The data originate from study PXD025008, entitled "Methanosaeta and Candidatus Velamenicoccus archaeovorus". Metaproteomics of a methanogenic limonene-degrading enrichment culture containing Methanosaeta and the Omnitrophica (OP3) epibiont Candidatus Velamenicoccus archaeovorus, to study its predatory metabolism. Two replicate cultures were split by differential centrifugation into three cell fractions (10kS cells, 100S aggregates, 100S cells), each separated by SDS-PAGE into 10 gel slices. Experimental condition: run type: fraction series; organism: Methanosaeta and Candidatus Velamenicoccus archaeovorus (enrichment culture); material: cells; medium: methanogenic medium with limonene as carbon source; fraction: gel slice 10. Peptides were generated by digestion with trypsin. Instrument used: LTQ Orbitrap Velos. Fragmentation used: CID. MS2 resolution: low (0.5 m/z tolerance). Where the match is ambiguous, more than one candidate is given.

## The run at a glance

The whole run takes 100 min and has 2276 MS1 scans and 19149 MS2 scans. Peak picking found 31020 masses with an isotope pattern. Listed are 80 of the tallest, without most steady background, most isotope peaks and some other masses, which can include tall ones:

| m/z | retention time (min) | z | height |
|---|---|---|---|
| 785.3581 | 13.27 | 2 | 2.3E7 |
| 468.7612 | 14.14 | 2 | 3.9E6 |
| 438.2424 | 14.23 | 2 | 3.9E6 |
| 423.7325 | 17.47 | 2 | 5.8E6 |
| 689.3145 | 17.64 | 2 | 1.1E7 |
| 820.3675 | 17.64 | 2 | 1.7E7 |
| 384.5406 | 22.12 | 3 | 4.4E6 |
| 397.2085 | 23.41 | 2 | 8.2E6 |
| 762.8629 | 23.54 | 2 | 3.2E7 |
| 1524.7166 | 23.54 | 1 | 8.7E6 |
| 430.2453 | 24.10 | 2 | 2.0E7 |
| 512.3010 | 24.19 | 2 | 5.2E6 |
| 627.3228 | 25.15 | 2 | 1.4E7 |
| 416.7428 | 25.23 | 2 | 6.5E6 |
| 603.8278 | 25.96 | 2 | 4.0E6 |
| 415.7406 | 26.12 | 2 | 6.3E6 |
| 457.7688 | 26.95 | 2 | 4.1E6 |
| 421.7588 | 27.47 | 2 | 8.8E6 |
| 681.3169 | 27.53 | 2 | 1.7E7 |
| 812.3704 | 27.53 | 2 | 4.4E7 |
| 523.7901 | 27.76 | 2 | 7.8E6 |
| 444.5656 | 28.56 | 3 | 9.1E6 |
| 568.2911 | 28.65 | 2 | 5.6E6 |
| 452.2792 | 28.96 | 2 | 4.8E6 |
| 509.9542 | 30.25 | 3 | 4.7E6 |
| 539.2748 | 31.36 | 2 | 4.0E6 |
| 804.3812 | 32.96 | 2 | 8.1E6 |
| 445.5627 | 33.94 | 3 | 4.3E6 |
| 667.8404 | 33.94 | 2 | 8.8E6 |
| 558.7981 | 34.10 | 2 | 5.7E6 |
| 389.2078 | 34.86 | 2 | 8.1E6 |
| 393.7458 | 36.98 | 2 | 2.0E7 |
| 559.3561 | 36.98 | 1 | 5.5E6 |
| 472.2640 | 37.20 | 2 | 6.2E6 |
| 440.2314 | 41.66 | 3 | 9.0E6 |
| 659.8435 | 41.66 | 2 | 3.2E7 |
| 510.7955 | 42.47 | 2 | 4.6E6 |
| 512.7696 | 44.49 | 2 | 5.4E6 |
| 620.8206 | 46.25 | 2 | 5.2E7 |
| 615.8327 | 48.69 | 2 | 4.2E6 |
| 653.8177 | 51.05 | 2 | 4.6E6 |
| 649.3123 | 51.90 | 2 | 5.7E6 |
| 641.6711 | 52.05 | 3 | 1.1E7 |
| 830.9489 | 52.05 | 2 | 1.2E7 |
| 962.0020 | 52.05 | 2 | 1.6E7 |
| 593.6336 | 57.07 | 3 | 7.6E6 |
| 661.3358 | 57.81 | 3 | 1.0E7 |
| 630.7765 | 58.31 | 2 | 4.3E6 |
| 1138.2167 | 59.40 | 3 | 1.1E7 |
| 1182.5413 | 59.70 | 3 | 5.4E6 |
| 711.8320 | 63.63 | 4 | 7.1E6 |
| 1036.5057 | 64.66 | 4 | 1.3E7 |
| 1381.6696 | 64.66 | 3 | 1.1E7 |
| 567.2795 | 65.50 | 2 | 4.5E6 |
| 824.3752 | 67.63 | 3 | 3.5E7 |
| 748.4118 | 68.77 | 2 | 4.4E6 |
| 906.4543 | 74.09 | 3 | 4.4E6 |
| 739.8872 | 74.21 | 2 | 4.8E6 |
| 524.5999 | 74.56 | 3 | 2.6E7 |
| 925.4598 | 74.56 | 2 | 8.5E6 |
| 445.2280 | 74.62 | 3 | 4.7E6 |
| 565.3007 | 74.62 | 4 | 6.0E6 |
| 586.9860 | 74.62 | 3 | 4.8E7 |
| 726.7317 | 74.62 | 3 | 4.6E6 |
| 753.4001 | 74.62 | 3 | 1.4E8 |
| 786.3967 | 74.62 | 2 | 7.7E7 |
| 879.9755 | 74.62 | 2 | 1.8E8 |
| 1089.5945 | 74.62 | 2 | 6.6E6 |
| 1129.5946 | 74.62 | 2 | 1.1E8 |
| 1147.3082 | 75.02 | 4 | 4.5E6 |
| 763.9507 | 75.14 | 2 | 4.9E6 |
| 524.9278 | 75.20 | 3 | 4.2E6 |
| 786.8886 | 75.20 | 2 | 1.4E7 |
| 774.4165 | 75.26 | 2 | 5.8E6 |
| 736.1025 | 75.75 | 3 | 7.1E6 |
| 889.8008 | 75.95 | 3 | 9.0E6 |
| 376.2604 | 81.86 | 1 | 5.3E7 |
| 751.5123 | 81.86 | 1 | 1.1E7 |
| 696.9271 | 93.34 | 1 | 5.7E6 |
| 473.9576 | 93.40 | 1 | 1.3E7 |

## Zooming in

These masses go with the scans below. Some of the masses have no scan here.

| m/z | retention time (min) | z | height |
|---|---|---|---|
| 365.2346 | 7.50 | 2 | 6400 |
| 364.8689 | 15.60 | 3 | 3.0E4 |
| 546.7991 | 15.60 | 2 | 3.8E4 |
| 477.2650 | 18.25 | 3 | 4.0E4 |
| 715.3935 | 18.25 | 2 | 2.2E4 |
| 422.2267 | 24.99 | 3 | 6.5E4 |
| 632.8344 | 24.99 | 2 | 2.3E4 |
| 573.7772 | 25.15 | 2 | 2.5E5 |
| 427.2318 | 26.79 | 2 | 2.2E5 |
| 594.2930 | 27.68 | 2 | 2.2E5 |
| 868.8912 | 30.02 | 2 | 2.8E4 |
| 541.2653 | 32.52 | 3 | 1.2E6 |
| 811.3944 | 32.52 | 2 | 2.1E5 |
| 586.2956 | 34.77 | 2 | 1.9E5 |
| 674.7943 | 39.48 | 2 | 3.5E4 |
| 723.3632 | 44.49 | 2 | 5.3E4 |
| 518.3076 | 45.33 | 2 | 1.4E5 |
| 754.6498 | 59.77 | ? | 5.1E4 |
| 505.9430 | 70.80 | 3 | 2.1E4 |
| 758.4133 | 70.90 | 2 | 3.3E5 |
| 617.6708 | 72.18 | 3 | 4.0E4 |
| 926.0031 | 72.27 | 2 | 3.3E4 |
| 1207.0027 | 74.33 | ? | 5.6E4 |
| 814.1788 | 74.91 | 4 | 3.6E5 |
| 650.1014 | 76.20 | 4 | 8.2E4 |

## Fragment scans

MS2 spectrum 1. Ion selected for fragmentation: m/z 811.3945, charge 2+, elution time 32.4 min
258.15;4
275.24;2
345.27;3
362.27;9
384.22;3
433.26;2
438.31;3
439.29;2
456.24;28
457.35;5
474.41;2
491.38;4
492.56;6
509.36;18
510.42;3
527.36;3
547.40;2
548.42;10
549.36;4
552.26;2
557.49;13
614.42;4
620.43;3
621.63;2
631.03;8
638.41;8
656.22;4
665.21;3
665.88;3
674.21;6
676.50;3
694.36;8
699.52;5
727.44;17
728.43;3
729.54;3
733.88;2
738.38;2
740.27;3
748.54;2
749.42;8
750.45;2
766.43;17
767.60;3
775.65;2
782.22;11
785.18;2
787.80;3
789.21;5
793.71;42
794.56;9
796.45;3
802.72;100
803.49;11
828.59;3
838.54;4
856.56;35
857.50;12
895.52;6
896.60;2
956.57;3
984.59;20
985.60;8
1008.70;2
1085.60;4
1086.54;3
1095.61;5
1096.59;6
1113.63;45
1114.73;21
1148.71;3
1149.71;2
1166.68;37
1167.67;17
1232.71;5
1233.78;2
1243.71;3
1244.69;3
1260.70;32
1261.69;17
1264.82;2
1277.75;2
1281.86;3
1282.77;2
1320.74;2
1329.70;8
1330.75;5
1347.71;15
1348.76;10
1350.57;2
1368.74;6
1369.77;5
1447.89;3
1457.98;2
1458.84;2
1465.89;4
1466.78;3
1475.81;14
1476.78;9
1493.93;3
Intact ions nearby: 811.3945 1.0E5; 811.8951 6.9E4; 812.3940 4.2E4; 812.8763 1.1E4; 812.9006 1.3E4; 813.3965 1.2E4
Annotated peaks: y2 = 275.24 | y3 = 362.27 | y5 = 638.41 | y6 = 766.43 | y7 = 895.52 | y10 = 1166.68 | y12 = 1368.74 | b4 = 456.24 | b5 = 527.36 | b6 = 614.42 | b7 = 727.44 | b8 = 856.56 | b9 = 984.59 | b10 = 1113.63 | b10²⁺ = 557.49 | b11 = 1260.70 | b11²⁺ = 631.03 | b12 = 1347.71 | b13 = 1475.81 | y3-NH3 = 345.27 | y4-H2O = 491.38 | y5-H2O = 620.43 | y6-H2O = 748.54 | y6-NH3 = 749.42 | y10-H2O = 1148.71 | b4-H2O = 438.31 | b8-H2O = 838.54 | b10-NH3 = 1096.59 | b11-NH3 = 1243.71 | b12-H2O = 1329.70 | a7 = 699.52 | a9 = 956.57 | a10 = 1085.60 | a11 = 1232.71 | y4 or b5-H2O = 509.36 | y9²⁺ or b10-H2O²⁺ = 548.42 | p-H2O²⁺ = 802.72 | b4 M+1 = 457.35 | b7 M+1 = 728.43 | y6-NH3 M+1 = 750.45 | y6 M+1 = 767.60 | b8 M+1 = 857.50 | y7 M+1 = 896.60 | b9 M+1 = 985.60 | b10 M+1 = 1114.73 | y10 M+1 = 1167.67 | b11-NH3 M+1 = 1244.69 | b11 M+1 = 1261.69 | b12 M+1 = 1348.76 | y12 M+1 = 1369.77 | b13 M+1 = 1476.78
ID: RPSDASLEQEFSQK
P(correct): 99%

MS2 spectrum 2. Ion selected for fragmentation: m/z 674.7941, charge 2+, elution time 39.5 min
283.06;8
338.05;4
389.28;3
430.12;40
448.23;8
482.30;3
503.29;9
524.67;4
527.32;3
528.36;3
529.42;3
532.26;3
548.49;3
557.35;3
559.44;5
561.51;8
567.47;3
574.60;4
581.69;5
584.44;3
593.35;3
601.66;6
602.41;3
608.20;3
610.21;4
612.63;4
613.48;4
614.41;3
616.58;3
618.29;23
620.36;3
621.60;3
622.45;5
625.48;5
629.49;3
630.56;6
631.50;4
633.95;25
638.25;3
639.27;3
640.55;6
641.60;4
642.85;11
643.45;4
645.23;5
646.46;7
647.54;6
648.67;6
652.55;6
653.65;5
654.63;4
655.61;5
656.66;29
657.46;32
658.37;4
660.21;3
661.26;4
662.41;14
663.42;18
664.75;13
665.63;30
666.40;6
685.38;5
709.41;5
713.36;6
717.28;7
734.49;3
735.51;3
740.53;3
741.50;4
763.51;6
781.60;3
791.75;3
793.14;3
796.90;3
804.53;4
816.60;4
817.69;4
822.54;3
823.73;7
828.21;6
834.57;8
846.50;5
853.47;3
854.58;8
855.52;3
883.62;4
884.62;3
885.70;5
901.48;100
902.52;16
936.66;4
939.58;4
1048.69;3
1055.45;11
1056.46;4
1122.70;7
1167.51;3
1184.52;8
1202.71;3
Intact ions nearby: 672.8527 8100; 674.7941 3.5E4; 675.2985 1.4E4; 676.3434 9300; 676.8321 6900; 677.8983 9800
Annotated peaks: y3 = 389.28 | y4 = 503.29 | y5 = 618.29 | y7 = 901.48 | b4 = 448.23 | b3-H2O = 283.06 | b4-H2O = 430.12 | b6-H2O = 713.36 | b9-H2O = 1055.45 | b10-H2O = 1184.52 | p-H2O²⁺ = 665.63 | y7 M+1 = 902.52
ID: EGNM(ox)PWDNIEK
P(correct): 99%

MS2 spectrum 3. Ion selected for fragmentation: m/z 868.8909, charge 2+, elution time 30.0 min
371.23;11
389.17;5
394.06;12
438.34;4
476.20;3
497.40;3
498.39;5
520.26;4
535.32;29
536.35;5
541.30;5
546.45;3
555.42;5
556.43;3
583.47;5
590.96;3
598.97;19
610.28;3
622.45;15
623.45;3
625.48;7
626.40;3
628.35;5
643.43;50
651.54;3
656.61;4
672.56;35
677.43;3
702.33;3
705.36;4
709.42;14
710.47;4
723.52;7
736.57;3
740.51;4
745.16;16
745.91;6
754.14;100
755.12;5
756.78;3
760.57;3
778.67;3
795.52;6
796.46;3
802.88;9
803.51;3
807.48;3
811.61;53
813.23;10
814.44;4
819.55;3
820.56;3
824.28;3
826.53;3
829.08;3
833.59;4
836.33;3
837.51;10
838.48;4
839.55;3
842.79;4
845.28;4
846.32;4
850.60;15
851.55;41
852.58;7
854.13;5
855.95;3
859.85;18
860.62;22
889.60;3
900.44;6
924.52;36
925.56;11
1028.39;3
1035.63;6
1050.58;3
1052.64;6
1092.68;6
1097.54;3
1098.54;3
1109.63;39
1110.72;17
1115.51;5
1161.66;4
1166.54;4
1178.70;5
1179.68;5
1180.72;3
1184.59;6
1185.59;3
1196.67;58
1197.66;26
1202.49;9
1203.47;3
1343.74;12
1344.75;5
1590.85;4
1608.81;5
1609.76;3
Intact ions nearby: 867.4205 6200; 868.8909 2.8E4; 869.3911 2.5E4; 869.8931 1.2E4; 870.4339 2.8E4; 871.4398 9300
Annotated peaks: y3 = 438.34 | y4 = 535.32 | y5 = 622.45 | y6 = 709.42 | y7 = 837.51 | y8 = 924.52 | y9 = 1052.64 | y10 = 1109.63 | y11 = 1196.67 | y11²⁺ = 598.97 | y12 = 1343.74 | y12²⁺ = 672.56 | y13²⁺ = 754.14 | y14²⁺ = 811.61 | b3 = 394.06 | b4 = 541.30 | b5 = 628.35 | b7 = 813.23 | b8 = 900.44 | b9 = 1028.39 | b10 = 1115.51 | b11 = 1202.49 | b14 = 1590.85 | y7-H2O = 819.55 | y9-NH3 = 1035.63 | y11-H2O = 1178.70 | y11-NH3 = 1179.68 | y13-H2O²⁺ = 745.16 | b5-H2O = 610.28 | b10-H2O = 1097.54 | p-H2O²⁺ = 859.85 | y4 M+1 = 536.35 | y5 M+1 = 623.45 | y6 M+1 = 710.47 | y7 M+1 = 838.48 | y8 M+1 = 925.56 | y10 M+1 = 1110.72 | y11-NH3 M+1 = 1180.72 | y11 M+1 = 1197.66 | b11 M+1 = 1203.47 | y12 M+1 = 1344.75
ID: DDYFSGQSQSSPYKK
P(correct): 99%

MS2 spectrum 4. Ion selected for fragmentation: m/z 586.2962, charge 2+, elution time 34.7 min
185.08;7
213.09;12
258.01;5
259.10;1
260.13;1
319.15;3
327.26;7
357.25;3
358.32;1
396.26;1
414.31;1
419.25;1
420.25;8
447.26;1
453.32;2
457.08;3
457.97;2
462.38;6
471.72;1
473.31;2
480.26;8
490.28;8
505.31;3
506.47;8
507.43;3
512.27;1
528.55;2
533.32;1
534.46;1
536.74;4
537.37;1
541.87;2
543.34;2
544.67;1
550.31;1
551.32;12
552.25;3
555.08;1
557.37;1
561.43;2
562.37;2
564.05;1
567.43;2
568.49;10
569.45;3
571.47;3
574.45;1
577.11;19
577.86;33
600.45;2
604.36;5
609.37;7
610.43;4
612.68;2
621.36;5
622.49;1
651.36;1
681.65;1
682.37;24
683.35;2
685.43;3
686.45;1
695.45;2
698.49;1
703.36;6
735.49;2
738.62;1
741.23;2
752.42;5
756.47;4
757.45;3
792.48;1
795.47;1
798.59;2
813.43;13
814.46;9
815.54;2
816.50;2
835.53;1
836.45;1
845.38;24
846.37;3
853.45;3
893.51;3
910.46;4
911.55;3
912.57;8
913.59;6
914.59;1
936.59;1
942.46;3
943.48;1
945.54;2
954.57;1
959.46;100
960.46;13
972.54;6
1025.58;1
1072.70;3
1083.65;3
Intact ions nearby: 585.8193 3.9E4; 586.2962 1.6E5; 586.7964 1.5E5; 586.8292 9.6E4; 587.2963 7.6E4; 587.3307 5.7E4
Annotated peaks: y3 = 319.15 | y4 = 420.25 | y5 = 551.32 | y6 = 682.37 | y7 = 845.38 | y8 = 959.46 | y8²⁺ = 480.26 | b2 = 213.09 | b3 = 327.26 | b4 = 490.28 | b5 = 621.36 | b6 = 752.42 | b7 = 853.45 | y8-NH3 = 942.46 | b5-NH3 = 604.36 | a4 = 462.38 | p-H2O²⁺ = 577.11 | y5 M+1 = 552.25 | b5 M+1 = 622.49 | y6 M+1 = 683.35 | y7 M+1 = 846.37 | y8-NH3 M+1 = 943.48 | y8 M+1 = 960.46
ID: VINYMMTTAK
P(correct): 99%

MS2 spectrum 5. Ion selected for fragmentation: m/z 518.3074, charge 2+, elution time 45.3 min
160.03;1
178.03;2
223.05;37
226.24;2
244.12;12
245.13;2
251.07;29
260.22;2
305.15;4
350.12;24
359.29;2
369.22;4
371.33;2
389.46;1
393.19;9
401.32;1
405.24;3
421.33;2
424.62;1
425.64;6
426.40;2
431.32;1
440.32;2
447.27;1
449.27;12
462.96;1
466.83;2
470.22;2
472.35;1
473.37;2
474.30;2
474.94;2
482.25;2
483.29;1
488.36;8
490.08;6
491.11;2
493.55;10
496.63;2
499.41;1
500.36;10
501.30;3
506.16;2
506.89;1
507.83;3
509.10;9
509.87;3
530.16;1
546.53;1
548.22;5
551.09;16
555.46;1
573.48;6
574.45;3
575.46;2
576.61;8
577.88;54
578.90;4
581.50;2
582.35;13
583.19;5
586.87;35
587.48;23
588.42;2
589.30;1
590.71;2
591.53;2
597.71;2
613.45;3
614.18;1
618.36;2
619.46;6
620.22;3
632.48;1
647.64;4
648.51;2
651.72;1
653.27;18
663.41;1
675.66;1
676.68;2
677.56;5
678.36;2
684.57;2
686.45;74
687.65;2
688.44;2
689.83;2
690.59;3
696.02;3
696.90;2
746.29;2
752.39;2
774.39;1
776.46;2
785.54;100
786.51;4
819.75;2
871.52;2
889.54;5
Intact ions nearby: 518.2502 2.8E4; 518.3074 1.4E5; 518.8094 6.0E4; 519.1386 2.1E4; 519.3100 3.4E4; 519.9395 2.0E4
Annotated peaks: y3 = 359.29 | y4 = 488.36 | y5 = 587.48 | y6 = 686.45 | y7 = 785.54 | y7²⁺ = 393.19 | b2 = 251.07 | b3 = 350.12 | b4 = 449.27 | b7 = 776.46 | b8 = 889.54 | a2 = 223.05 | p-H2O²⁺ = 509.10 | y5 M+1 = 588.42 | y6 M+1 = 687.65 | y7 M+1 = 786.51
ID: SYVVVEVLK
P(correct): 99%

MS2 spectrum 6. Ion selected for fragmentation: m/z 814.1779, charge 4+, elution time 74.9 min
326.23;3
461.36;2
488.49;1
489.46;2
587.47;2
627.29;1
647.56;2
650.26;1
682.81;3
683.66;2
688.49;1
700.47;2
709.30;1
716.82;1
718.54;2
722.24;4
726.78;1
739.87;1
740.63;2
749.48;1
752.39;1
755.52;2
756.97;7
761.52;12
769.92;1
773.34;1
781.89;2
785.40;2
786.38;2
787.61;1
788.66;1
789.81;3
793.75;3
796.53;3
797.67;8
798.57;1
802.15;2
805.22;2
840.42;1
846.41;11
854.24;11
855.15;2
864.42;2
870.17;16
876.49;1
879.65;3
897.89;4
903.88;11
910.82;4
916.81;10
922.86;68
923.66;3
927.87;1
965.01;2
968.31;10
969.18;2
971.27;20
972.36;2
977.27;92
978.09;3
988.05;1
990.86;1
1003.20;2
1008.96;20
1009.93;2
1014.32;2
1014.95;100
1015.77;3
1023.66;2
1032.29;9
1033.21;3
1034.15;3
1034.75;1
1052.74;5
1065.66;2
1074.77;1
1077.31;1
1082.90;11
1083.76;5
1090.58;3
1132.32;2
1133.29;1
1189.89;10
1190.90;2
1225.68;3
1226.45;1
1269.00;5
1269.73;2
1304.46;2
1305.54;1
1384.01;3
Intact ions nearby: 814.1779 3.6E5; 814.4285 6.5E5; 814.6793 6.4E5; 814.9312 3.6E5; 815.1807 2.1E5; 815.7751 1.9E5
Annotated peaks: y13²⁺ = 797.67 | y14²⁺ = 854.24 | y15²⁺ = 910.82 | y16²⁺ = 968.31 | y17²⁺ = 1032.29 | y18²⁺ = 1082.90 | y18³⁺ = 722.24 | y19²⁺ = 1132.32 | y20²⁺ = 1189.89 | y22³⁺ = 846.41 | y23²⁺ = 1304.46 | y23³⁺ = 870.17 | y24³⁺ = 903.88 | y25³⁺ = 922.86 | y26³⁺ = 977.27 | y27³⁺ = 1014.95 | b3 = 326.23 | b11 = 1090.58 | y25-H2O³⁺ or y25-NH3³⁺ = 916.81 | y27-H2O³⁺ or y27-NH3³⁺ = 1008.96
ID: VLLYGTASADVTQDIIDLLNNQYKQDSKK
P(correct): 99%

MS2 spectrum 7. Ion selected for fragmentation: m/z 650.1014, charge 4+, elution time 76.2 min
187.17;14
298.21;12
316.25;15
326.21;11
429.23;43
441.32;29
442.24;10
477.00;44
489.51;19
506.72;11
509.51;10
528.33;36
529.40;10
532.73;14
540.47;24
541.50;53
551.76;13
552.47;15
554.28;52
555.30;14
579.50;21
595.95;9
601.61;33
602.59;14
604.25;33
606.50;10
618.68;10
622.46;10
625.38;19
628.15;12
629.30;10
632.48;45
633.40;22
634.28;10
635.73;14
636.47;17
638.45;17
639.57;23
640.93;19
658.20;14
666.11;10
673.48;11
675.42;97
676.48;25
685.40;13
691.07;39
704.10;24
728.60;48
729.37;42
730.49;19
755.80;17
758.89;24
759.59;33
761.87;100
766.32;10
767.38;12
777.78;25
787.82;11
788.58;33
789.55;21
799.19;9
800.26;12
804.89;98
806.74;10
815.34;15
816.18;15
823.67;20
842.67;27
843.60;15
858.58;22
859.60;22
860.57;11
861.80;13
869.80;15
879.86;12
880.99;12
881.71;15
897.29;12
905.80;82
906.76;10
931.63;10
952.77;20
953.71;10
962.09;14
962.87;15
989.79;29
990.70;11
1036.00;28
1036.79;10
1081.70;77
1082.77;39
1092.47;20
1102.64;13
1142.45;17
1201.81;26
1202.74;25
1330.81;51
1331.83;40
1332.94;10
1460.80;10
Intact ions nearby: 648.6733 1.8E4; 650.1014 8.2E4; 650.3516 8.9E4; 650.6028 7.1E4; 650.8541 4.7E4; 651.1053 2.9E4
Annotated peaks: y2 = 187.17 | y3 = 316.25 | y5 = 528.33 | y6 = 675.42 | y7 = 788.58 | b4 = 441.32 | b5 = 554.28 | b9²⁺ = 477.00 | b10 = 1081.70 | b10²⁺ = 541.50 | b12²⁺ = 639.57 | b13²⁺ = 704.10 | b17²⁺ = 905.80 | b18²⁺ = 962.09 | y3-H2O = 298.21 | b4 M+1 = 442.24 | y5 M+1 = 529.40 | b5 M+1 = 555.30 | y6 M+1 = 676.48 | y7 M+1 = 789.55 | b10 M+1 = 1082.77
ID: IVDILVNNAEPVEFGQALFLVEPA
P(correct): 90%

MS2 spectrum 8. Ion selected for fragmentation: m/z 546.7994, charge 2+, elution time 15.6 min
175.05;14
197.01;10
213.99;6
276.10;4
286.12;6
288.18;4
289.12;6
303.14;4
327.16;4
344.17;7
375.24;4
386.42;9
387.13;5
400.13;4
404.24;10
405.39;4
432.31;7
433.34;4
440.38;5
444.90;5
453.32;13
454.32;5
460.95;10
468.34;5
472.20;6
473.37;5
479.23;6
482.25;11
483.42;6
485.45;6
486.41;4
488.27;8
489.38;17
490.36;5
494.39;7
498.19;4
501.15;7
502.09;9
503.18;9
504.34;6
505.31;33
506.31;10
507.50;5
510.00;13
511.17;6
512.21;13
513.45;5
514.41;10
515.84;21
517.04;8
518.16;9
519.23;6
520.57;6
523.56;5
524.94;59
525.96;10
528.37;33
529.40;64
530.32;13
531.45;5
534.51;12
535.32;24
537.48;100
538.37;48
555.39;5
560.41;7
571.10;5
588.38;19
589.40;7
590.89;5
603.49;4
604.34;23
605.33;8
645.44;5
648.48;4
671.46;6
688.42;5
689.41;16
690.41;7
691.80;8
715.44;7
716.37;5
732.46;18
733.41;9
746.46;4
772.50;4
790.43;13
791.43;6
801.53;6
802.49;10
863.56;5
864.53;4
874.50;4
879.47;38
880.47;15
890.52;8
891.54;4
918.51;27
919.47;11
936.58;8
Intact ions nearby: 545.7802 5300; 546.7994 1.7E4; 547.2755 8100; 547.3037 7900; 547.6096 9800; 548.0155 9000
Annotated peaks: y1 = 175.05 | y2 = 303.14 | y3 = 404.24 | y4 = 505.31 | y5 = 604.34 | y6 = 732.46 | y7 = 879.47 | b4 = 489.38 | b5 = 588.38 | b6 = 689.41 | b7 = 790.43 | b8 = 918.51 | y4-NH3 = 488.27 | y6-NH3 = 715.44 | b3-NH3 = 344.17 | b6-H2O = 671.46 | b7-H2O = 772.50 | a5 = 560.41 | a8 = 890.52 | p-H2O²⁺ = 537.48 | b4 M+1 = 490.36 | y4 M+1 = 506.31 | b5 M+1 = 589.40 | y5 M+1 = 605.33 | b6 M+1 = 690.41 | y6 M+1 = 733.41 | b7 M+1 = 791.43 | y7 M+1 = 880.47 | b8 M+1 = 919.47
ID: GRFQVTTQR
P(correct): 99%

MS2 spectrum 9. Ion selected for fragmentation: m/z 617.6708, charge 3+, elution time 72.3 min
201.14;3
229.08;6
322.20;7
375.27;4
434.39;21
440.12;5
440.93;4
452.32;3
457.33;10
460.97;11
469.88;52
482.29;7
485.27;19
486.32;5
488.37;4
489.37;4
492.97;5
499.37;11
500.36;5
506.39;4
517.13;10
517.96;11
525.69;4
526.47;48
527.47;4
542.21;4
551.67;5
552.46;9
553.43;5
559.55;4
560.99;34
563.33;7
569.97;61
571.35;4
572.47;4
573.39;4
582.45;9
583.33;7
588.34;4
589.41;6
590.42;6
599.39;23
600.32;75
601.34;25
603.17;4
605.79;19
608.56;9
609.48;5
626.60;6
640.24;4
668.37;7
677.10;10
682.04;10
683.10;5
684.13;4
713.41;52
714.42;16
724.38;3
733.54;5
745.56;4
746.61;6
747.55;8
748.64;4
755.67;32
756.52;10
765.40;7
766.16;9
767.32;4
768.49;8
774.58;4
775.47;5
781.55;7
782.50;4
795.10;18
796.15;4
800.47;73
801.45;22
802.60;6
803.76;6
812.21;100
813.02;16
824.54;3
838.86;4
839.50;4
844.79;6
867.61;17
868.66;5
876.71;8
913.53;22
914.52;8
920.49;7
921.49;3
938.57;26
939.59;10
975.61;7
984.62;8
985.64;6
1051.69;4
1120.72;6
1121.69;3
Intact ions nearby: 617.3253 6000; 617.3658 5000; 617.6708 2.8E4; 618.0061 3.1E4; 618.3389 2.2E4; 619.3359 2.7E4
Annotated peaks: y2 = 322.20 | y3 = 485.27 | y4 = 600.32 | y5 = 713.41 | y6 = 800.47 | y7 = 913.53 | y7²⁺ = 457.33 | y8 = 984.62 | y12²⁺ = 677.10 | y13²⁺ = 733.54 | y15²⁺ = 812.21 | b5 = 499.37 | b8 = 768.49 | b9 = 867.61 | b9²⁺ = 434.39 | b10 = 938.57 | b10²⁺ = 469.88 | b11 = 1051.69 | b11²⁺ = 526.47 | b12²⁺ = 569.97 | b5-NH3 = 482.29 | b10-H2O²⁺ = 460.97 | b12-H2O = 1120.72 | b12-H2O²⁺ = 560.99 | b6-H2O or y4-H2O = 582.45 | y3 M+1 = 486.32 | b5 M+1 = 500.36 | y4 M+1 = 601.34 | y5 M+1 = 714.42 | y6 M+1 = 801.45 | b9 M+1 = 868.66 | y7 M+1 = 914.52 | b10 M+1 = 939.59 | y8 M+1 = 985.64
ID: QVSALTPAVAISIDYFR
P(correct): 99%

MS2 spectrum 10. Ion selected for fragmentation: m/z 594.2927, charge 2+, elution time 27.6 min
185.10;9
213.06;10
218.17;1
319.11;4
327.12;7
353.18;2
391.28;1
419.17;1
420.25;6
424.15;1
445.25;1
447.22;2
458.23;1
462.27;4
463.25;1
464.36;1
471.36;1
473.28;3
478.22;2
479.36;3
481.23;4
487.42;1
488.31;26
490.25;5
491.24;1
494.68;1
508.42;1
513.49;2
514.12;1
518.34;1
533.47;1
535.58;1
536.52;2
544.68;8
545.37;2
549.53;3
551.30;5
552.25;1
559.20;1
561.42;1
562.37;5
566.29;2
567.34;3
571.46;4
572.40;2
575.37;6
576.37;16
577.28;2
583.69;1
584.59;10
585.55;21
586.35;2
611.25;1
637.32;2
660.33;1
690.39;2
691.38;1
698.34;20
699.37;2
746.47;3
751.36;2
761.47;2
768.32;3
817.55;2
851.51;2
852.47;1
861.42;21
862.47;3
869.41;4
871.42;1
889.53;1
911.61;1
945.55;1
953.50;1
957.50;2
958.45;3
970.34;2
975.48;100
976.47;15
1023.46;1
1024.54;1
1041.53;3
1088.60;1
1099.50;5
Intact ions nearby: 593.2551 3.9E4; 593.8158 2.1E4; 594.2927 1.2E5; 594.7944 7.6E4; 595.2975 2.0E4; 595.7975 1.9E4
Against scan 4, this peptide measures about 15.99 Da heavier. The peaks in common include scan 4's b2, b3, b4, y3, y4 and y5. Shifted by that mass: that scan's b5 to 637.32, b6 to 768.32, b7 to 869.41, y6 to 698.34, y7 to 861.42.
Annotated peaks: y3 = 319.11 | y4 = 420.25 | y5 = 551.30 | y6 = 698.34 | y7 = 861.42 | y8 = 975.48 | y8²⁺ = 488.31 | y9²⁺ = 544.68 | b2 = 213.06 | b3 = 327.12 | b4 = 490.25 | b5 = 637.32 | b6 = 768.32 | b7 = 869.41 | b9 = 1041.53 | y8-NH3 = 958.45 | b4-NH3 = 473.28 | b7-H2O = 851.51 | a2 = 185.10 | a4 = 462.27 | p-H2O²⁺ = 585.55 | b4 M+1 = 491.24 | y5 M+1 = 552.25 | y6 M+1 = 699.37 | y7 M+1 = 862.47 | y8 M+1 = 976.47
ID: VINYM(ox)MTTAK
P(correct): 90%
Could also be: VINYMM(ox)TTAK (prob. 5%)
Same sequence; the site is what is uncertain.

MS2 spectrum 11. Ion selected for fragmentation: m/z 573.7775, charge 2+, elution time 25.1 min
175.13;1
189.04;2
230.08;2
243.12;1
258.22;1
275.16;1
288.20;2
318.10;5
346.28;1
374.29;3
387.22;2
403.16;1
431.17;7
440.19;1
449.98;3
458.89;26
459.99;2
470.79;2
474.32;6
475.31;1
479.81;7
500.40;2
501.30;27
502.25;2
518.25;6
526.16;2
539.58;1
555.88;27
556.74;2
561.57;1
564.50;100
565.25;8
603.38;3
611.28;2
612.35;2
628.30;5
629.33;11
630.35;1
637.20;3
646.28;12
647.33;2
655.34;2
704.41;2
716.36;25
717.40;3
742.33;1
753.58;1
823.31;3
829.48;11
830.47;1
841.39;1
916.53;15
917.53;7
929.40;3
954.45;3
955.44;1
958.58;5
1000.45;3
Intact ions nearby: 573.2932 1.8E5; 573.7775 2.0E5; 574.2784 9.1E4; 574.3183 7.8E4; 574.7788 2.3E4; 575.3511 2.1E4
Annotated peaks: y5 = 501.30 | y6 = 629.33 | y7 = 716.36 | y8 = 829.48 | y9 = 958.58 | y9²⁺ = 479.81 | b3 = 318.10 | b4 = 431.17 | b5 = 518.25 | b6 = 646.28 | b9 = 929.40 | b10 = 1000.45 | y9-H2O²⁺ = 470.79 | b6-H2O = 628.30 | p-H2O²⁺ = 564.50 | y5 M+1 = 502.25 | y6 M+1 = 630.35 | b6 M+1 = 647.33 | y7 M+1 = 717.40 | y8 M+1 = 830.47
ID: GMELSQPDAAK
P(correct): 99%

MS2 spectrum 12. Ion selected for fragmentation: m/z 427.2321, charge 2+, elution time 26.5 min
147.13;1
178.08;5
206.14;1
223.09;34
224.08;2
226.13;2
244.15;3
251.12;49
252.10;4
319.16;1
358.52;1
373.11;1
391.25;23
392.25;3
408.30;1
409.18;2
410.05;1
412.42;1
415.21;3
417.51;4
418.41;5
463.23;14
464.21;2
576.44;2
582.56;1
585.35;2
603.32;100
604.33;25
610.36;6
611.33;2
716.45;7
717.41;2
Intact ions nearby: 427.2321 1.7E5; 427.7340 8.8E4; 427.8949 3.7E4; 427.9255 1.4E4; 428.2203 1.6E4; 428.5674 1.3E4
Annotated peaks: y1 = 147.13 | y2 = 244.15 | y3 = 391.25 | y5 = 603.32 | y6 = 716.45 | b2 = 251.12 | b4 = 463.23 | b5 = 610.36 | a2 = 223.09 | p-H2O²⁺ = 418.41 | y3 M+1 = 392.25 | b4 M+1 = 464.21 | y5 M+1 = 604.33 | b5 M+1 = 611.33 | y6 M+1 = 717.41
ID: HIPDFPK
P(correct): 99%

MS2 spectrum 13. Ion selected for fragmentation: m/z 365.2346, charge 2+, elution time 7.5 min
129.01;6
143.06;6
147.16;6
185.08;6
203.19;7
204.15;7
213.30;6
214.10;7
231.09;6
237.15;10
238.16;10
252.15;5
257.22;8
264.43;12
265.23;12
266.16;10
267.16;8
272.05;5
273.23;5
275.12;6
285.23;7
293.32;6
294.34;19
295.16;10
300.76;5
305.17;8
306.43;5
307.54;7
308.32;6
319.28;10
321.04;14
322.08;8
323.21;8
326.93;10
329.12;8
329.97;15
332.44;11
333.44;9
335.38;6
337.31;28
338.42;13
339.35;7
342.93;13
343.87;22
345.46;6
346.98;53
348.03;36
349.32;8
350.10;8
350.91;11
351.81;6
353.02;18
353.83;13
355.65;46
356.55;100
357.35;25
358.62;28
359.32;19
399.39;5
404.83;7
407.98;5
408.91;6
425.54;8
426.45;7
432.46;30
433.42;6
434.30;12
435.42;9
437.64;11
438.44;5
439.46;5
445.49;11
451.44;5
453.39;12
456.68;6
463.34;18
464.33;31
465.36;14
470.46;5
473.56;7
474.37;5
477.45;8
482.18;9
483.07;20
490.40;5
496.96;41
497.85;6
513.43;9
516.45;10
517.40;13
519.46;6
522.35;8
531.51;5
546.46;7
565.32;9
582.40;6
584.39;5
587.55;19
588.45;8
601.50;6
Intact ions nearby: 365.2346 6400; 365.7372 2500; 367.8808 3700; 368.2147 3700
Annotated peaks: no assignments
ID: no peptide assigned

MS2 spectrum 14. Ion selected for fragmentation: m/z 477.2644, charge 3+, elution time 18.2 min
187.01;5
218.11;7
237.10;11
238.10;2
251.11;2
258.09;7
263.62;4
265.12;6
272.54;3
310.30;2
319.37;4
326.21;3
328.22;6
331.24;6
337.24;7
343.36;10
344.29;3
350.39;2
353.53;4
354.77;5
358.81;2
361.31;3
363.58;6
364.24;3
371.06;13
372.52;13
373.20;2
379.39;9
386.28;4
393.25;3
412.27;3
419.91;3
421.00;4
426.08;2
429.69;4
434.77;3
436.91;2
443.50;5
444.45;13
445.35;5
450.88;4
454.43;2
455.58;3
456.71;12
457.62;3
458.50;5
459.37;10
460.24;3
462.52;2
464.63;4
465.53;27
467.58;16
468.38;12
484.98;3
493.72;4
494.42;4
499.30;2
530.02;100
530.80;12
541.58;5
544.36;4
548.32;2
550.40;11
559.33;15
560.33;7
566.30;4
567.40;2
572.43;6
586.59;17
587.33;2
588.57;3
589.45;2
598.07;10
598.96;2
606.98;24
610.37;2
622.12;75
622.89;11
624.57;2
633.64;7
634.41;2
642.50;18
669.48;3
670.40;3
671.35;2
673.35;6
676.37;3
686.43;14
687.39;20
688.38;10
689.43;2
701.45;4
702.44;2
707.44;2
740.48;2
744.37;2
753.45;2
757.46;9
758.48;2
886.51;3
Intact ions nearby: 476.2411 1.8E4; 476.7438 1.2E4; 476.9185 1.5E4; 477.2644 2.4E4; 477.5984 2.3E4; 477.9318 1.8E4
Annotated peaks: y2 = 218.11 | y3 = 331.24 | y4 = 444.45 | y5 = 572.43 | y6 = 686.43 | y7 = 757.46 | y7²⁺ = 379.39 | y8 = 886.51 | b5 = 544.36 | b6 = 673.35 | b7 = 744.37 | b7²⁺ = 372.52 | b10²⁺ = 550.40 | b11²⁺ = 606.98 | b12²⁺ = 642.50 | b11-H2O²⁺ = 598.07 | y4 M+1 = 445.35 | y7 M+1 = 758.48
ID: GRQTTEANQLIAK
P(correct): 99%

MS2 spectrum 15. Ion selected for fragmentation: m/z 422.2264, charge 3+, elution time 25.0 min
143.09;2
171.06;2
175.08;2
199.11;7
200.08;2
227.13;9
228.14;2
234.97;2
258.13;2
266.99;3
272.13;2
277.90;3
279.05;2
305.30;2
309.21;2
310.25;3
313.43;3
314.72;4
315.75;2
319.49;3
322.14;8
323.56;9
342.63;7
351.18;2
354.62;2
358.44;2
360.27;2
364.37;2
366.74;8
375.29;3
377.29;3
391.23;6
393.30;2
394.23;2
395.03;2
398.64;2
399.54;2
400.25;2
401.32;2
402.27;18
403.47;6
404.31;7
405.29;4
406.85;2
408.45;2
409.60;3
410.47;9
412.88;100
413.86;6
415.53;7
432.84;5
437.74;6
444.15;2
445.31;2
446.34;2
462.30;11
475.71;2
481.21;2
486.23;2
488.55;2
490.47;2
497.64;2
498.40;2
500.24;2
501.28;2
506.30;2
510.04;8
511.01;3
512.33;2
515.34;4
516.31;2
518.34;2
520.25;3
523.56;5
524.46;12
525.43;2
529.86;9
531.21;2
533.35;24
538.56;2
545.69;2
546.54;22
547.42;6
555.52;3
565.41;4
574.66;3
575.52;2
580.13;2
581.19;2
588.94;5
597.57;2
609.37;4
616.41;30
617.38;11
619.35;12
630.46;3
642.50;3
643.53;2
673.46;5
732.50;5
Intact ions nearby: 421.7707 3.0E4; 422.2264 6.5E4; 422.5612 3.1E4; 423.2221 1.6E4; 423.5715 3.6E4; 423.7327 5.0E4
Annotated peaks: y1 = 175.08 | y3 = 391.23 | y4 = 462.30 | y5 = 533.35 | y6²⁺ = 323.56 | b4 = 520.25 | b5 = 619.35 | b6 = 732.50 | b6²⁺ = 366.74 | b7²⁺ = 402.27
ID: RYEAVLAASER
P(correct): 99%

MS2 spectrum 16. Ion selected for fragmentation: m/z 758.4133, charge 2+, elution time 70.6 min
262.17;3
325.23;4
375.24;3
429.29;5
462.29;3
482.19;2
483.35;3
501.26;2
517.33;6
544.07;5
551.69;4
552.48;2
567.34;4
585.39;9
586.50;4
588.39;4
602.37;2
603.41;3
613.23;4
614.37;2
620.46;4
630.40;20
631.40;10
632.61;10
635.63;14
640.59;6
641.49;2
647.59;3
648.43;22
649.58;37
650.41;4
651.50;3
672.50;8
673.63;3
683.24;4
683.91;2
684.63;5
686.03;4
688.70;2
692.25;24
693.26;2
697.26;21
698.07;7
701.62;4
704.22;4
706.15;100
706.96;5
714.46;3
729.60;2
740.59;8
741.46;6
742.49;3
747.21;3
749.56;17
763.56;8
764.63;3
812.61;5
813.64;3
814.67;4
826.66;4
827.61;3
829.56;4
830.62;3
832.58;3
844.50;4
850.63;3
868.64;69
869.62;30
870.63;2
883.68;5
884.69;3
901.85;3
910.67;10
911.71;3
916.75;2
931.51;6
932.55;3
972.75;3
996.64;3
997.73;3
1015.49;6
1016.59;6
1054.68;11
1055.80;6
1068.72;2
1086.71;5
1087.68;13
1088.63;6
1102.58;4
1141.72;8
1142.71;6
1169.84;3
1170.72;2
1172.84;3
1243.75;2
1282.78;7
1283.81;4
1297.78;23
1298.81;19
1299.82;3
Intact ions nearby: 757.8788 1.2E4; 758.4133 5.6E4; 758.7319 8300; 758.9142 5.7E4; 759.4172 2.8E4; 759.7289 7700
Annotated peaks: y4 = 429.29 | y6 = 672.50 | y8 = 868.64 | y9 = 1054.68 | y10 = 1141.72 | b2 = 262.17 | b3 = 375.24 | b4 = 462.29 | b5 = 648.43 | b7 = 844.50 | b8 = 972.75 | b9 = 1087.68 | b11 = 1297.78 | b11²⁺ = 649.58 | b12²⁺ = 706.15 | y8-H2O = 850.63 | b5-H2O = 630.40 | a5 = 620.46 | p-H2O²⁺ = 749.56 | y6 M+1 = 673.63 | y8 M+1 = 869.62 | y9 M+1 = 1055.80 | b9 M+1 = 1088.63 | y10 M+1 = 1142.71 | b11 M+1 = 1298.81
ID: FNISWPVKDPILS
P(correct): 99%

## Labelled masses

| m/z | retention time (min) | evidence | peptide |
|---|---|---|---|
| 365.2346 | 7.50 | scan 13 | not assigned |
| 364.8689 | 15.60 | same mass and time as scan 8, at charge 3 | GRFQVTTQR |
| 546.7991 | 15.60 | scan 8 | GRFQVTTQR |
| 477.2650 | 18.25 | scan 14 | GRQTTEANQLIAK |
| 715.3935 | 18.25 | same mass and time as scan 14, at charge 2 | GRQTTEANQLIAK |
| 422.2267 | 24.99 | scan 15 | RYEAVLAASER |
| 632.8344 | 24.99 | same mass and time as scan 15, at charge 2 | RYEAVLAASER |
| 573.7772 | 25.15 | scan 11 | GMELSQPDAAK |
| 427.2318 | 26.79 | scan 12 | HIPDFPK |
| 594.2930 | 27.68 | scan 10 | VINYM(ox)MTTAK (site uncertain) |
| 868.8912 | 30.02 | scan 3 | DDYFSGQSQSSPYKK |
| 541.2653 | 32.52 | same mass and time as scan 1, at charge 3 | RPSDASLEQEFSQK |
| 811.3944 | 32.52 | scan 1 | RPSDASLEQEFSQK |
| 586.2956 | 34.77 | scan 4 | VINYMMTTAK |
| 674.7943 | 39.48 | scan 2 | EGNM(ox)PWDNIEK |
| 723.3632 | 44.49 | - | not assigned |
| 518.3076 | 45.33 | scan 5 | SYVVVEVLK |
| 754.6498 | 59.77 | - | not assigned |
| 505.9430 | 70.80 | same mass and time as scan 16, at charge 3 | FNISWPVKDPILS |
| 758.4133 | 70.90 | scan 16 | FNISWPVKDPILS |
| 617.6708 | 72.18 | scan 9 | QVSALTPAVAISIDYFR |
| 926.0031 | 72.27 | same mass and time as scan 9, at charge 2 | QVSALTPAVAISIDYFR |
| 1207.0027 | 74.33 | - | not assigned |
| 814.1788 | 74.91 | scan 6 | VLLYGTASADVTQDIIDLLNNQYKQDSKK |
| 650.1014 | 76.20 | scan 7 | IVDILVNNAEPVEFGQALFLVEPA |